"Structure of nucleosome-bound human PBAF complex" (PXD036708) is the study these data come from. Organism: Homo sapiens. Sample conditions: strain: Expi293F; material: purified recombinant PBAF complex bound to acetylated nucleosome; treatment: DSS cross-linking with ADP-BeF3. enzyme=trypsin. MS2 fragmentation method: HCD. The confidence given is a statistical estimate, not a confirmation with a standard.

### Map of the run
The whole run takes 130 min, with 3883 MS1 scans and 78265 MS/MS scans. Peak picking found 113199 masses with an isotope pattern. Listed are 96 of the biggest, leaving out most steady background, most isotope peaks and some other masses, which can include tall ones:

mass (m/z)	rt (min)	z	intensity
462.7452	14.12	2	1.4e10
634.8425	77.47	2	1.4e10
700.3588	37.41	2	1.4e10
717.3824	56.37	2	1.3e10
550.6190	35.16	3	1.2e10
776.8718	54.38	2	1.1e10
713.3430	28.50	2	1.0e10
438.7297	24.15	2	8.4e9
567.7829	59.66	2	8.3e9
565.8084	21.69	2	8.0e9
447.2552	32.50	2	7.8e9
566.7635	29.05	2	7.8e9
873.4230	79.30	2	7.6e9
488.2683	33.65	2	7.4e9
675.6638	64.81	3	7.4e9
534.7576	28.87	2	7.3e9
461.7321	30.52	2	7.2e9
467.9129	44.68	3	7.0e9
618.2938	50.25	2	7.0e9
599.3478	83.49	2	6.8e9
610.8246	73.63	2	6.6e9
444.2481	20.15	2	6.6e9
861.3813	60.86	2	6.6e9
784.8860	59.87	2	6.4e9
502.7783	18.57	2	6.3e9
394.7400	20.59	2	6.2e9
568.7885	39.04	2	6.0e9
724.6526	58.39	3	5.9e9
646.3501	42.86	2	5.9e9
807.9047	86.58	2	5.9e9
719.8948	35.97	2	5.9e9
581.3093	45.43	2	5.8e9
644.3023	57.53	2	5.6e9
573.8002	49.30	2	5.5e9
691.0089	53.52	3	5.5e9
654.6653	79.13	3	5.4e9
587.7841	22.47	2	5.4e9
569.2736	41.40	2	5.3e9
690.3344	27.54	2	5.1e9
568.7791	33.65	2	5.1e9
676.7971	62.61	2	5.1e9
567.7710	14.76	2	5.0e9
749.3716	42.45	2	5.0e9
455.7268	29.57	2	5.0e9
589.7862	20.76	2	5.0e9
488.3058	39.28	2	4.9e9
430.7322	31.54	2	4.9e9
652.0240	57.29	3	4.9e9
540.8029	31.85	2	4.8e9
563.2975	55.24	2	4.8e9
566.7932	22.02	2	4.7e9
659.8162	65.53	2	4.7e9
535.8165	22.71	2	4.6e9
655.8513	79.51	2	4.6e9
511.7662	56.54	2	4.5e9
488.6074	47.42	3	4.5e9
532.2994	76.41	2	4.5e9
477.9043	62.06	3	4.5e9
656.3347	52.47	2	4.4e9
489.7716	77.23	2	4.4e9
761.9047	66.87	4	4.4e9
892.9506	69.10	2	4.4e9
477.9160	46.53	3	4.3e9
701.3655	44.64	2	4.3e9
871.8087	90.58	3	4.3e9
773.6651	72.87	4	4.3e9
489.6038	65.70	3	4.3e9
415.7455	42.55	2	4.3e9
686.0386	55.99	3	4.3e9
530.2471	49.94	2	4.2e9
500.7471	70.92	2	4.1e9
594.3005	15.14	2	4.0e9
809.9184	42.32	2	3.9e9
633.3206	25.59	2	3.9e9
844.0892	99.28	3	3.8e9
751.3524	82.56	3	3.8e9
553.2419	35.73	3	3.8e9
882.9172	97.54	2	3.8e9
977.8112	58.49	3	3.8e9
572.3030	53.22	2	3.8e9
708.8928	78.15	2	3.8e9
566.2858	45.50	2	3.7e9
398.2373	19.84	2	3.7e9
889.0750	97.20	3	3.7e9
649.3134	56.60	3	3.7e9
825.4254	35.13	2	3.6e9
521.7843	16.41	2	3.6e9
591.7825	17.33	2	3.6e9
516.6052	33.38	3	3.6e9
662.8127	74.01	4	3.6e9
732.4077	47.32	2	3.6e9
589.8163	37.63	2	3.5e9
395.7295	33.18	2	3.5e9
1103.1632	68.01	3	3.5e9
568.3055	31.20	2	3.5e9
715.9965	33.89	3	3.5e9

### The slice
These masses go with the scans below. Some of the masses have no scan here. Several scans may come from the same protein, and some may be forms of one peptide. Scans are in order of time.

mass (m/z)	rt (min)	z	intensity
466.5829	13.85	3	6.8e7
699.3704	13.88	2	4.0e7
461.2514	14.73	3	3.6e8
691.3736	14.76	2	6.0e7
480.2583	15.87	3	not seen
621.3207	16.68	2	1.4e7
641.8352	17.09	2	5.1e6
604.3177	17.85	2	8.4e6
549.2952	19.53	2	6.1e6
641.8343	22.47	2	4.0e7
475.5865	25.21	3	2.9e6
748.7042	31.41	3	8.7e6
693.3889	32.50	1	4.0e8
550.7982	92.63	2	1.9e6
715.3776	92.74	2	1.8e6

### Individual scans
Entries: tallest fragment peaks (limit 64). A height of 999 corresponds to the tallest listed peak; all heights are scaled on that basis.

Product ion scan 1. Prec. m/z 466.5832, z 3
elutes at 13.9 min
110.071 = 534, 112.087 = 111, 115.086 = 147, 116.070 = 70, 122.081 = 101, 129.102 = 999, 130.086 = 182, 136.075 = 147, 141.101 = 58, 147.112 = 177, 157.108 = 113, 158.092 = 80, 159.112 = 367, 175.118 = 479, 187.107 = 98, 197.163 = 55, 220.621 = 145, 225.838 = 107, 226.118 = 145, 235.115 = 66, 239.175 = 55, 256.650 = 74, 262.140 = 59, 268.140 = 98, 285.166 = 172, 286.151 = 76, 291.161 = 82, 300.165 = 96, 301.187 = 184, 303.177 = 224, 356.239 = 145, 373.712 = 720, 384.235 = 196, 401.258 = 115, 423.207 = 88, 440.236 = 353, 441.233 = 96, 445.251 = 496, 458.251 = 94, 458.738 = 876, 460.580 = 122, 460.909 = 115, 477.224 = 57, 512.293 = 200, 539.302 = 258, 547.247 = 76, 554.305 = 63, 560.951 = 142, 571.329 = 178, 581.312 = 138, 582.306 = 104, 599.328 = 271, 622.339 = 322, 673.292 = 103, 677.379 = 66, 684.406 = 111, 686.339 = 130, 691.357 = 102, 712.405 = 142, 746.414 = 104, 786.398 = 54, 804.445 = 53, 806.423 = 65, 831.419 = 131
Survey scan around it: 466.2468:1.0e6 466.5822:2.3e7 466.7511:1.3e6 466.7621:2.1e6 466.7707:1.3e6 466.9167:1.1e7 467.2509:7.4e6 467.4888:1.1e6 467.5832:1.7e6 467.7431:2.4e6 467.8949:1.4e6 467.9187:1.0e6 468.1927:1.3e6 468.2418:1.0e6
Peak labels: [(110.071, "imm. H"), (112.087, "imm. R-NH3"), (157.108, "y1-H2O"), (158.092, "y1-NH3"), (175.118, "y1"), (220.621, "y3^2"), (256.650, "b4^2"), (268.140, "b2-NH3"), (285.166, "b2"), (286.151, "y2-NH3"), (291.161, "b5-H2O^2"), (300.165, "b5^2"), (303.177, "y2"), (356.239, "a3"), (384.235, "b3"), (423.207, "y3-NH3"), (440.236, "y3"), (445.251, "p-CH4SO^3"), (460.580, "p-H2O^3"), (460.909, "p-NH3^3"), (512.293, "b4"), (539.302, "y4"), (571.329, "a5"), (581.312, "b5-H2O"), (599.328, "b5"), (622.339, "y5-CH4SO"), (686.339, "y5"), (712.405, "b6")]
Candidates:
  RQVQSLM[+15.9949]VHQR (near certain, 99%)

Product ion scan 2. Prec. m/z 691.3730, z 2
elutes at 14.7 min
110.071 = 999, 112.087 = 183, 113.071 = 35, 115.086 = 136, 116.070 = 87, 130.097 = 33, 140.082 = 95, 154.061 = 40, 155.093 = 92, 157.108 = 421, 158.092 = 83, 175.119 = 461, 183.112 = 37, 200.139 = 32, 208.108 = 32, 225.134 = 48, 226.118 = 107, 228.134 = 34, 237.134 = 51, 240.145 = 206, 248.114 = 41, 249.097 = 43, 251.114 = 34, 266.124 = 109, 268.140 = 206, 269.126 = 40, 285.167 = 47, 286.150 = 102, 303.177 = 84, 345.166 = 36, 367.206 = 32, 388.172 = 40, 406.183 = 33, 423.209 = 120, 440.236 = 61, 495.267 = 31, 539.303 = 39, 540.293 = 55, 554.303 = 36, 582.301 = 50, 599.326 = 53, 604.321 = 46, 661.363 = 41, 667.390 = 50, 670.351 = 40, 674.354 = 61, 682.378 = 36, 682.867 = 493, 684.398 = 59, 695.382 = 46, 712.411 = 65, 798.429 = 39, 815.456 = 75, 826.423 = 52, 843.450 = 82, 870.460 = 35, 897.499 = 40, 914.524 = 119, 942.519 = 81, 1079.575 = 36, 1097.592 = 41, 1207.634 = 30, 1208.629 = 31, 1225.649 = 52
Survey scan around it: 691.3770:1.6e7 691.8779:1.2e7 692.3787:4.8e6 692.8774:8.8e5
Against scan 1, the neutral mass is about 16.00 Da lighter. The peaks in common include scan 1's b2, b5, b6, y1, y2, y3 and y4. Moved by the same mass: scan 1's y5 to 670.351.
Peak labels: [(110.071, "imm. H"), (112.087, "imm. R-NH3"), (157.108, "y1-H2O"), (158.092, "y1-NH3"), (175.119, "y1"), (200.139, "int(QV-CO)"), (228.134, "int(QV)"), (237.134, "int(VH)"), (266.124, "int(HQ)"), (268.140, "b2-NH3"), (285.167, "b2"), (286.150, "y2-NH3"), (303.177, "y2"), (367.206, "b3-NH3"), (423.209, "y3-NH3"), (440.236, "y3"), (495.267, "b4-NH3"), (539.303, "y4"), (540.293, "b9^2"), (582.301, "b5-NH3"), (599.326, "b5"), (604.321, "b10^2"), (670.351, "y5"), (682.378, "p-H2O^2"), (682.867, "p-NH3^2"), (695.382, "b6-NH3"), (712.411, "b6"), (815.456, "a7"), (826.423, "b7-NH3"), (843.450, "b7"), (870.460, "y7"), (914.524, "a8"), (942.519, "b8"), (1079.575, "b9"), (1097.592, "y9"), (1207.634, "b10"), (1208.629, "y10-NH3"), (1225.649, "y10")]
Candidates:
  RQVQSLMVHQR (near certain, 99%)

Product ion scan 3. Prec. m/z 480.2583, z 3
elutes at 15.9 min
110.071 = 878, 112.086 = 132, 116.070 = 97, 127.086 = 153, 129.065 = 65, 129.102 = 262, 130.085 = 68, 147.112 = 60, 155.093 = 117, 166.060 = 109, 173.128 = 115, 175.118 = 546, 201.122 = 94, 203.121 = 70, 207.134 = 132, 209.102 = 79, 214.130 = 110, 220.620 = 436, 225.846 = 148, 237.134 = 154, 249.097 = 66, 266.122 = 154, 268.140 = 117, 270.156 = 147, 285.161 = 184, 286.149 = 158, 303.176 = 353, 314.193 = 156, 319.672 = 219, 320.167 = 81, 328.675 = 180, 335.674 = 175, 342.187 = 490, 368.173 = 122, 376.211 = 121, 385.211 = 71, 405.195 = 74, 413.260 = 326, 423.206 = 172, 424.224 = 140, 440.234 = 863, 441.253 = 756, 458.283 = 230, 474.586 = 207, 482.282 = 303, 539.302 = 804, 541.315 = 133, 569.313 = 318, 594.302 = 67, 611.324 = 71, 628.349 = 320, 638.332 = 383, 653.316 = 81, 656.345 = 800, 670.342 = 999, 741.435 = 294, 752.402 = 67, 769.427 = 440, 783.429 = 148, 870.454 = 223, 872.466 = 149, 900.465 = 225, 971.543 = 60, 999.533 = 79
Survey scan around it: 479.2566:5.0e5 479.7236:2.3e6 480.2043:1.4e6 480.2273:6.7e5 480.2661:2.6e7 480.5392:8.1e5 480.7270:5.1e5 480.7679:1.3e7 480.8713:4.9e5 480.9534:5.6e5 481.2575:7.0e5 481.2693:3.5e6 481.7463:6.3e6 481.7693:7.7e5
Relative to scan 2, this peptide measures about 57.02 Da heavier. Recurring here: scan 2's y1, y2, y3, y4, y5 and y7. Moved by the same mass: that scan's b2 to 342.187, b5 to 656.345, b6 to 769.427, b7 to 900.465, b8 to 999.533.
Peak labels: [(110.071, "imm. H"), (112.086, "imm. R-NH3"), (173.128, "int(SL-CO)"), (175.118, "y1"), (201.122, "int(SL)"), (214.130, "b1"), (220.620, "y3^2"), (237.134, "int(VH)"), (266.122, "int(HQ)"), (270.156, "y4^2"), (285.161, "b4^2"), (286.149, "y2-NH3"), (303.176, "y2"), (314.193, "a2"), (319.672, "b5-H2O^2"), (320.167, "b5-NH3^2"), (328.675, "b5^2"), (335.674, "y5^2"), (342.187, "b2"), (368.173, "int(MVH)"), (376.211, "b6-H2O^2"), (413.260, "a3"), (423.206, "y3-NH3"), (424.224, "b3-NH3"), (440.234, "y3"), (441.253, "b3"), (474.586, "p-NH3^3"), (539.302, "y4"), (541.315, "a4"), (569.313, "b4"), (628.349, "a5"), (638.332, "b5-H2O"), (653.316, "y5-NH3"), (656.345, "b5"), (670.342, "y5"), (741.435, "a6"), (752.402, "b6-NH3"), (769.427, "b6"), (783.429, "y6"), (870.454, "y7"), (900.465, "b7"), (971.543, "a8"), (999.533, "b8")]
Candidates:
  [+57.0215]-RQVQSLMVHQR (very likely, 90%)

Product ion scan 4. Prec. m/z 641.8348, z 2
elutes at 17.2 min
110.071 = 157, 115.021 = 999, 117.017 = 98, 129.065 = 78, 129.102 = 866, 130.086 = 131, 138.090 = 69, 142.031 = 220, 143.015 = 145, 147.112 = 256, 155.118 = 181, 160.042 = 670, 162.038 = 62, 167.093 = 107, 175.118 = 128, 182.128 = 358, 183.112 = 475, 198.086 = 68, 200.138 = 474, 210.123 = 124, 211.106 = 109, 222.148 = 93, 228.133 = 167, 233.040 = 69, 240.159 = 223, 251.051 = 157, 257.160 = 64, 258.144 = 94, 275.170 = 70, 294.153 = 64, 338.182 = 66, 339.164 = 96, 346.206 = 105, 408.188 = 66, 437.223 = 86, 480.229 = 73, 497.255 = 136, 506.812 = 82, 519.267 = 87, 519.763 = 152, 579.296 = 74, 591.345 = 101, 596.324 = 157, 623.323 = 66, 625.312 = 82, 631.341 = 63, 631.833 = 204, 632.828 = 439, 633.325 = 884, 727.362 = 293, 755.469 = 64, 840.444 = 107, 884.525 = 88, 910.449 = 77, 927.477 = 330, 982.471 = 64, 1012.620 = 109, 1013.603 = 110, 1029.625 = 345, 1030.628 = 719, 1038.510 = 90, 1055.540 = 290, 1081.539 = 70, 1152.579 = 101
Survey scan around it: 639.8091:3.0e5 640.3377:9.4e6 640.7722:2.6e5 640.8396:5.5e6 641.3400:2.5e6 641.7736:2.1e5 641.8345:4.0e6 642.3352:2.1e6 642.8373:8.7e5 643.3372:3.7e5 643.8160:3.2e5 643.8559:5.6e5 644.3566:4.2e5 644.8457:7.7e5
Peak labels: [(110.071, "imm. H"), (175.118, "y1"), (200.138, "a2"), (210.123, "b2-H2O"), (211.106, "b2-NH3"), (228.133, "b2"), (338.182, "b3-H2O"), (339.164, "b3-NH3"), (480.229, "y3-NH3"), (497.255, "y3"), (519.267, "y8-H2O^2"), (519.763, "y8-NH3^2"), (579.296, "y4-NH3"), (596.324, "y4"), (632.828, "p-H2O^2"), (633.325, "p-NH3^2"), (727.362, "y5"), (840.444, "y6"), (910.449, "y7-NH3"), (927.477, "y7"), (1038.510, "y8-NH3"), (1055.540, "y8")]
Candidates:
  QVQSLMVH[+57.0215]QR (likely, 75%)

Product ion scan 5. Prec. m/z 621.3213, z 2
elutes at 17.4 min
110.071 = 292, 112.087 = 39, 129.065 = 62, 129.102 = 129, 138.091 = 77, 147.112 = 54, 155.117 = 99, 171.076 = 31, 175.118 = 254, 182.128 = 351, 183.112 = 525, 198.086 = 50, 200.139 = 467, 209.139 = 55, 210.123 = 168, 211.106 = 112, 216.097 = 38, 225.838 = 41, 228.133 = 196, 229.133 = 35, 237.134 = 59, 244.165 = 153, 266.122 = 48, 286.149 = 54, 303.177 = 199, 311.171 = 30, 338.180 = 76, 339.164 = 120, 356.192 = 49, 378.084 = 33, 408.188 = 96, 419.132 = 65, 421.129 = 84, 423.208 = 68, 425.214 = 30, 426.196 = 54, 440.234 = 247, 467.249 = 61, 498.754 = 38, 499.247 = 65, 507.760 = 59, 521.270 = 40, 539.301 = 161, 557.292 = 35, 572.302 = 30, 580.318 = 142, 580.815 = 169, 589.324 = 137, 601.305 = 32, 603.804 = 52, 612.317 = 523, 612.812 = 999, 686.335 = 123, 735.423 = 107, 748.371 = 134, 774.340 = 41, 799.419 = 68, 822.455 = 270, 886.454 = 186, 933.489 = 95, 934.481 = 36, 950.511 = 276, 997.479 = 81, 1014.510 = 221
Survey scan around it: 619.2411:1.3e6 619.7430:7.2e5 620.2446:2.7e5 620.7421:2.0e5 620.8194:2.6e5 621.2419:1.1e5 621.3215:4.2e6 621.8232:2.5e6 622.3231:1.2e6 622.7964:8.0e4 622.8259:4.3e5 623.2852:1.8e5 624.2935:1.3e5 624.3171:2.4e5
Compared with scan 1, this peptide measures about 156.10 Da lighter. The peaks in common include that scan's y1, y2, y3, y4 and y5. Shifted by that mass: that scan's b3 to 228.133 (b2 here), b4 to 356.192 (b3 here).
Peak labels: [(110.071, "imm. H"), (112.087, "imm. R-NH3"), (175.118, "y1"), (198.086, "int(QS-H2O)"), (200.139, "a2"), (209.139, "int(VH-CO)"), (210.123, "b2-H2O"), (211.106, "b2-NH3"), (216.097, "int(QS)"), (228.133, "b2"), (237.134, "int(VH)"), (266.122, "int(HQ)"), (286.149, "y2-NH3"), (303.177, "y2"), (338.180, "b3-H2O"), (339.164, "b3-NH3"), (356.192, "b3"), (423.208, "y3-NH3"), (425.214, "b4-H2O"), (426.196, "b4-NH3"), (440.234, "y3"), (498.754, "y8-H2O^2"), (499.247, "y8-NH3^2"), (507.760, "y8^2"), (539.301, "y4"), (557.292, "y9^2"), (589.324, "p-CH4SO^2"), (612.317, "p-H2O^2"), (612.812, "p-NH3^2"), (686.335, "y5"), (735.423, "y6-CH4SO"), (799.419, "y6"), (822.455, "y7-CH4SO"), (886.454, "y7"), (950.511, "y8-CH4SO"), (997.479, "y8-NH3"), (1014.510, "y8")]
Candidates:
  QVQSLM[+15.9949]VHQR (near certain, 99%)

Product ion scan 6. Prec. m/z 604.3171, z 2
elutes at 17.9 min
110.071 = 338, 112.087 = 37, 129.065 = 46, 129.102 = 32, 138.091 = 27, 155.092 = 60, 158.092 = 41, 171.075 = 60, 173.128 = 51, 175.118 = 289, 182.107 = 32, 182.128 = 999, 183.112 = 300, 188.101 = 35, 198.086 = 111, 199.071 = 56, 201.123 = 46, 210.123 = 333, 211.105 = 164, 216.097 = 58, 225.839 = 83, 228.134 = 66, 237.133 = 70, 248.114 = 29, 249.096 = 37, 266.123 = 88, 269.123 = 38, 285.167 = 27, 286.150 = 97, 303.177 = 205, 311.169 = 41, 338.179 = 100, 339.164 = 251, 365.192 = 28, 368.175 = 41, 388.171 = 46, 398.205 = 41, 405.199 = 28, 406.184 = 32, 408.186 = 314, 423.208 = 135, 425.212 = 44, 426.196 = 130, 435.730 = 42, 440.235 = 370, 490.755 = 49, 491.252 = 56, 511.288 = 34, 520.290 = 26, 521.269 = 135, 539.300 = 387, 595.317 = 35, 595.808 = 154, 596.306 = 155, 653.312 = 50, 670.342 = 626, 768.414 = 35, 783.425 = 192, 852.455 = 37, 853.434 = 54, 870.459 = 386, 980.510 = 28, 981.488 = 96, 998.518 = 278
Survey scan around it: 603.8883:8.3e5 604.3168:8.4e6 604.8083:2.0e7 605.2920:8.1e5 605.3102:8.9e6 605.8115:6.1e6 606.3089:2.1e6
Peak labels: -
Candidates: not identified

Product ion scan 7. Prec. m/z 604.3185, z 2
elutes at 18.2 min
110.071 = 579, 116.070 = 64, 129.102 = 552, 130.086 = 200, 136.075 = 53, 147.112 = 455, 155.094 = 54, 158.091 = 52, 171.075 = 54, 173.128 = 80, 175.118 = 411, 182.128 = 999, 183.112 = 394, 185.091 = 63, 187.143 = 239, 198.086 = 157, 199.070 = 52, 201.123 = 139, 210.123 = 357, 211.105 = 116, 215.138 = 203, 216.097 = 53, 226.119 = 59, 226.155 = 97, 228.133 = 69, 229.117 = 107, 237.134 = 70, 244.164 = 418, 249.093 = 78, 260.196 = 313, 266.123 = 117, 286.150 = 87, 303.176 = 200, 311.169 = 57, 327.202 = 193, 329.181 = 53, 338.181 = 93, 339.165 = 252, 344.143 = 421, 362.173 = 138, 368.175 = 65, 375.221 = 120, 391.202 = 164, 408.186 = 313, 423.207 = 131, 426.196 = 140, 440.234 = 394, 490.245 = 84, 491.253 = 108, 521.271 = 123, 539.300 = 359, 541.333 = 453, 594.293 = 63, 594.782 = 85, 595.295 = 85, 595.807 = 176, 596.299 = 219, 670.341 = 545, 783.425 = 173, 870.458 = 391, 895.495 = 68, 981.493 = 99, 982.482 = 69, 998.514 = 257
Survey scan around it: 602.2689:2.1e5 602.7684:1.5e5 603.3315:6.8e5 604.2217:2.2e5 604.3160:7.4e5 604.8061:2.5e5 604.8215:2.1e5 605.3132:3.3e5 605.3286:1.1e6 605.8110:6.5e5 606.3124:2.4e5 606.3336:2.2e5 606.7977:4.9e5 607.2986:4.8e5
Peak labels: -
Candidates: none found

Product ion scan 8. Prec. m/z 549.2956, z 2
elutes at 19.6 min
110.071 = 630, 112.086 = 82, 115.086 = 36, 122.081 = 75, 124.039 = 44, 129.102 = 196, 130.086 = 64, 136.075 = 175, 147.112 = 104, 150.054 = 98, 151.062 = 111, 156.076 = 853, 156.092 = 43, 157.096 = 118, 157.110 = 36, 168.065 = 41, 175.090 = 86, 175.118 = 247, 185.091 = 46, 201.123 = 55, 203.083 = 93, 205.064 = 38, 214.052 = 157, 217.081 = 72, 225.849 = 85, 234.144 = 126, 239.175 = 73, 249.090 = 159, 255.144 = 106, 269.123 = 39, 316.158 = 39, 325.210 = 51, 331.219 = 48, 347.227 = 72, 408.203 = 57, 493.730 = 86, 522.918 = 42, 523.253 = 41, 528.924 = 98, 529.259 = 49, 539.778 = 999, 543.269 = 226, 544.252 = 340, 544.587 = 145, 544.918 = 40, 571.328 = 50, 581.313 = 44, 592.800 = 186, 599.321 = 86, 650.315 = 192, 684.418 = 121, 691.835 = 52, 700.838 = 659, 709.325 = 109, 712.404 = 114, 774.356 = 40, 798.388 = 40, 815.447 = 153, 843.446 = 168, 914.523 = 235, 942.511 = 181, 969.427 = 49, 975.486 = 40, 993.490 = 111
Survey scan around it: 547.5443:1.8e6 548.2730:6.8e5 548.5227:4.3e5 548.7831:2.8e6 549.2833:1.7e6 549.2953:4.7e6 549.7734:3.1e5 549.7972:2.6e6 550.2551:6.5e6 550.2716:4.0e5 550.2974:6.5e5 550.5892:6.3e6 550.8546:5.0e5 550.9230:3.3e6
Against scan 2, the neutral mass is about 284.15 Da lighter. Shared peaks include scan 2's b5, b6, b7 and b8. Moved by the same mass: that scan's y3 to 156.076 (y1 here), y4 to 255.144 (y2 here).
Peak labels: [(110.071, "imm. H"), (112.086, "imm. R-NH3"), (156.076, "y1"), (255.144, "y2"), (571.328, "a5"), (581.313, "b5-H2O"), (599.321, "b5"), (712.404, "b6"), (815.447, "a7"), (843.446, "b7"), (914.523, "a8"), (942.511, "b8")]
Candidates:
  RQVQSLMVH (very likely, 95%)

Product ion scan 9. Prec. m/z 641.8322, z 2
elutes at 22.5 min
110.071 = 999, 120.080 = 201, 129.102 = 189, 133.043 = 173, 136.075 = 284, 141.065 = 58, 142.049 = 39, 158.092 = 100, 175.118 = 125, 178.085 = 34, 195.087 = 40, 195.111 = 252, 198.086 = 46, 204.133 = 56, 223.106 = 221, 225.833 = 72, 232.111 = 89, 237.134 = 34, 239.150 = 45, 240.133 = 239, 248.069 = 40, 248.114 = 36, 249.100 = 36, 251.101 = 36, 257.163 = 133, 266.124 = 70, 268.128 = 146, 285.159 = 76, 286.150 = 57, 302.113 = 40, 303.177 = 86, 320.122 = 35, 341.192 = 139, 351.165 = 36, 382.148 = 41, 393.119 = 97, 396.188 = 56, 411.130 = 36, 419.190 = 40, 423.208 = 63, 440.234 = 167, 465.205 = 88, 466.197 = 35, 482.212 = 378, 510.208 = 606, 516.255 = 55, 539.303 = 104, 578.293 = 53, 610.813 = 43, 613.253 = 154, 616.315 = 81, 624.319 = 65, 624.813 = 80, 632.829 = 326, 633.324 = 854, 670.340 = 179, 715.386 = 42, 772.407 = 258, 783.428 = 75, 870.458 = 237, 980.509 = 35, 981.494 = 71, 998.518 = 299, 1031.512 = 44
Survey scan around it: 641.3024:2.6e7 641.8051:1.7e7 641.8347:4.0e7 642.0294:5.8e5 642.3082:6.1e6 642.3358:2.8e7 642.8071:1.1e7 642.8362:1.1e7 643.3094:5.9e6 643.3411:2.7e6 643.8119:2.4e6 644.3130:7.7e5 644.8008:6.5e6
Peak labels: [(110.071, "imm. H"), (158.092, "a1"), (175.118, "y1"), (237.134, "int(VH)"), (257.163, "a2"), (266.124, "int(HQ)"), (268.128, "b2-NH3"), (286.150, "y2-NH3"), (303.177, "y2"), (396.188, "b3-NH3"), (423.208, "y3-NH3"), (440.234, "y3"), (539.303, "y4"), (632.829, "p-H2O^2"), (633.324, "p-NH3^2"), (670.340, "y5"), (783.428, "y6"), (870.458, "y7"), (981.494, "y8-NH3"), (998.518, "y8")]
Candidates:
  [+57.0215]-QVQSLMVHQR (toss-up, 50%)

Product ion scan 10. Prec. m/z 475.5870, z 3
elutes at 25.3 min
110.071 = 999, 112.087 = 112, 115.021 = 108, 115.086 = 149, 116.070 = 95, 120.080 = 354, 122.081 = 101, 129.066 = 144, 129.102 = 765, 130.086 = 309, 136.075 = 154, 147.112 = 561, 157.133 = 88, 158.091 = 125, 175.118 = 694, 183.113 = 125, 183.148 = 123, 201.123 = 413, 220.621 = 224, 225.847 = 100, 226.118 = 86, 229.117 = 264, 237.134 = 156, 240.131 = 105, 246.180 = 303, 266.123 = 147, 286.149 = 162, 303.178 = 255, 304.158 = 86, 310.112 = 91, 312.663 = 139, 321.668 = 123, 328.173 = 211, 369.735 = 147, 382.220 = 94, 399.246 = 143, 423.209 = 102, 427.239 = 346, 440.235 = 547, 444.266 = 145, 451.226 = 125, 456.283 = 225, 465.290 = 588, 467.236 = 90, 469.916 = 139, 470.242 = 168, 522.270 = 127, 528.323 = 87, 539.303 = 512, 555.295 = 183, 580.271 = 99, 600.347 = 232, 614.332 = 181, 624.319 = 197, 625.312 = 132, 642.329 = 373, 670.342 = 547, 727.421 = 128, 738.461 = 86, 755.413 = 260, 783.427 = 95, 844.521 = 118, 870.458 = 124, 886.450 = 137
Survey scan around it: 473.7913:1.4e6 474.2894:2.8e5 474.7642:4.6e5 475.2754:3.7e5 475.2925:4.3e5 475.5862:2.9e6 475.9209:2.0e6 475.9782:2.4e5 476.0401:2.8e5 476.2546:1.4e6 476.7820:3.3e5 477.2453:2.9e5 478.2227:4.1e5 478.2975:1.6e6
Against scan 3, the neutral mass is about 14.01 Da lighter. Recurring here: that scan's y1, y2, y3, y3^2, y4, y5, y6 and y7. Moved by the same mass, divided by the ion's charge: that scan's b2 to 328.173, b3 to 427.239, b4 to 555.295, b5 to 642.329, b5^2 to 321.668.
Peak labels: [(110.071, "imm. H"), (112.087, "imm. R-NH3"), (158.091, "y1-NH3"), (175.118, "y1"), (183.113, "int(SL-H2O)"), (201.123, "int(SL)"), (220.621, "y3^2"), (237.134, "int(VH)"), (266.123, "int(HQ)"), (286.149, "y2-NH3"), (303.178, "y2"), (312.663, "b5-H2O^2"), (321.668, "b5^2"), (328.173, "b2"), (399.246, "a3"), (423.209, "y3-NH3"), (427.239, "b3"), (440.235, "y3"), (469.916, "p-NH3^3"), (539.303, "y4"), (555.295, "b4"), (614.332, "a5"), (624.319, "b5-H2O"), (642.329, "b5"), (670.342, "y5"), (727.421, "a6"), (755.413, "b6"), (783.427, "y6"), (870.458, "y7"), (886.450, "b7")]
Candidates:
  [+43.0058]-RQVQSLMVHQR (likely, 80%)

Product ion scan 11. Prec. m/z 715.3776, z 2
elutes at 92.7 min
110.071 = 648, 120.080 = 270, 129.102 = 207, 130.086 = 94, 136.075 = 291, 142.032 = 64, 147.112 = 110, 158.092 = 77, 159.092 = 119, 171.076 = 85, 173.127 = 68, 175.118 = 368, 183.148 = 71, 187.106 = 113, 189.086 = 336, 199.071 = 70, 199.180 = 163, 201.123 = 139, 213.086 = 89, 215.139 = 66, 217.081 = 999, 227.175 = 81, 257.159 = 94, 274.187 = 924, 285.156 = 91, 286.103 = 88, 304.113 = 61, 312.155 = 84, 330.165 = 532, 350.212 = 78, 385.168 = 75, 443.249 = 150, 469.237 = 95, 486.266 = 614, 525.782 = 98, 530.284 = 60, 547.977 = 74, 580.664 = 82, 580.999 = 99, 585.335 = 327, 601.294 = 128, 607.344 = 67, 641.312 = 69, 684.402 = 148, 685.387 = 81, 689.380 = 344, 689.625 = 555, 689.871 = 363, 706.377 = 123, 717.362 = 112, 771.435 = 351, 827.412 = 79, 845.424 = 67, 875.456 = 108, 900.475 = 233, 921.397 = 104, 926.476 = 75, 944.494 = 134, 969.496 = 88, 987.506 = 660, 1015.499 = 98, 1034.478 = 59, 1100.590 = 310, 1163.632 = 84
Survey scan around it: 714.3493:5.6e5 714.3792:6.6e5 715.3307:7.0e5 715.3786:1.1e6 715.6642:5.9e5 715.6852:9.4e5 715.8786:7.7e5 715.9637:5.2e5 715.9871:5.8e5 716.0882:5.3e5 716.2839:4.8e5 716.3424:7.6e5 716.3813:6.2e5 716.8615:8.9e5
Peak labels: [(158.092, "y1-NH3"), (173.127, "int(LS-CO)"), (175.118, "y1"), (187.106, "int(SV)"), (189.086, "a2"), (199.071, "b2-H2O"), (199.180, "int(IL-CO)"), (201.123, "int(LS)"), (213.086, "int(PD)"), (217.081, "b2"), (227.175, "int(IL)"), (257.159, "y2-NH3"), (274.187, "y2"), (286.103, "int(SES-H2O)"), (304.113, "int(SES)"), (312.155, "b3-H2O"), (330.165, "b3"), (443.249, "b4"), (469.237, "y4-NH3"), (486.266, "y4"), (530.284, "b5"), (585.335, "y5"), (607.344, "y11^2"), (641.312, "b6-H2O"), (684.402, "y6"), (706.377, "p-H2O^2"), (771.435, "y7"), (827.412, "b8-H2O"), (845.424, "b8"), (900.475, "y8"), (926.476, "b9-H2O"), (944.494, "b9"), (969.496, "y9-H2O"), (987.506, "y9"), (1100.590, "y10")]
Candidates:
  SEILSESVVPDVR (near certain, 99%)

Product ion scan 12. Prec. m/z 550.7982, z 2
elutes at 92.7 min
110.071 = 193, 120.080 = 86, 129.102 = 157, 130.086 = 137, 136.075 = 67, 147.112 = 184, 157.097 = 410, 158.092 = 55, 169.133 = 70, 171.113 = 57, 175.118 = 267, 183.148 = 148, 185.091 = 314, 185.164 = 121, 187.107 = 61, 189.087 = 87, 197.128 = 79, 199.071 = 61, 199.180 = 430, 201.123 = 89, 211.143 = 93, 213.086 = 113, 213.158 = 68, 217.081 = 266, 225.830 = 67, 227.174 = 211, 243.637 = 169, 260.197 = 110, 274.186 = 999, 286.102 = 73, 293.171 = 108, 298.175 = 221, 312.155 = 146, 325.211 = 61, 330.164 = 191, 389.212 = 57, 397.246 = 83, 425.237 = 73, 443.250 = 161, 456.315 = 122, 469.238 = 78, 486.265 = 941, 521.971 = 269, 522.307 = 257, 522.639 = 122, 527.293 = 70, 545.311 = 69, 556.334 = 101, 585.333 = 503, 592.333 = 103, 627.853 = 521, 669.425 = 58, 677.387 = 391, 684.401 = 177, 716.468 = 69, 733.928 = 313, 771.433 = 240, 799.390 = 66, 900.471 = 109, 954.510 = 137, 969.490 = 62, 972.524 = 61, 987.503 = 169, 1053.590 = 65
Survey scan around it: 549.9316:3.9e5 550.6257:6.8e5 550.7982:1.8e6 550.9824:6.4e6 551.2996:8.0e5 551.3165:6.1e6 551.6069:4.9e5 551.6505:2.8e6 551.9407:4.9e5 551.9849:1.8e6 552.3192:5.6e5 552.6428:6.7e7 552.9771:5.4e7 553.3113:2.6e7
Compared with scan 11, this peptide measures about 329.16 Da lighter. The peaks in common include that scan's y1, y2, y4, y5, y6, y7, y8 and y9. Shifted by that mass: scan 11's b5 to 201.123 (b2 here).
Peak labels: [(158.092, "y1-NH3"), (175.118, "y1"), (201.123, "b2"), (274.186, "y2"), (293.171, "y5^2"), (312.155, "b3-H2O"), (330.164, "b3"), (389.212, "y3"), (469.238, "y4-NH3"), (486.265, "y4"), (585.333, "y5"), (684.401, "y6"), (771.433, "y7"), (900.471, "y8"), (969.490, "y9-H2O"), (987.503, "y9")]
Candidates:
  LSESVVPDVR (near certain, 99%)

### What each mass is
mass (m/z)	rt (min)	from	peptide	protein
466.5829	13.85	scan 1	RQVQSLM[+15.9949]VHQR	SMARCE1
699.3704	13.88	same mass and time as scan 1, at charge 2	RQVQSLM[+15.9949]VHQR	SMARCE1
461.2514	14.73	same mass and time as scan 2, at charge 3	RQVQSLMVHQR	SMARCE1
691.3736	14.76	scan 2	RQVQSLMVHQR	SMARCE1
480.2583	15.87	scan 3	[+57.0215]-RQVQSLMVHQR	SMARCE1
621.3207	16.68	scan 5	QVQSLM[+15.9949]VHQR	SMARCE1
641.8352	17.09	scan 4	QVQSLMVH[+57.0215]QR (uncertain)	SMARCE1, if the peptide is right
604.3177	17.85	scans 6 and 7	unknown	-
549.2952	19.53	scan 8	RQVQSLMVH	SMARCE1
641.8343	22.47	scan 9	[+57.0215]-QVQSLMVHQR (only a guess)	SMARCE1, if the peptide is right
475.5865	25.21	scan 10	[+43.0058]-RQVQSLMVHQR (uncertain)	SMARCE1, if the peptide is right
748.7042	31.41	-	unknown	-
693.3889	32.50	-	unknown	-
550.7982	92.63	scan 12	LSESVVPDVR	SMARCE1
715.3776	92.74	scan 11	SEILSESVVPDVR	SMARCE1

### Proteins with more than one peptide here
- Scans 1, 2, 3, 5, 8, 11 and 12: 5 peptides of SWI/SNF-related matrix-associated actin-dependent regulator of chromatin subfamily E member 1 (SMARCE1, Q969G3). These scans cover residues 204-216 and 229-239 of its 411 residues. Scans 4, 9 and 10 may belong here too.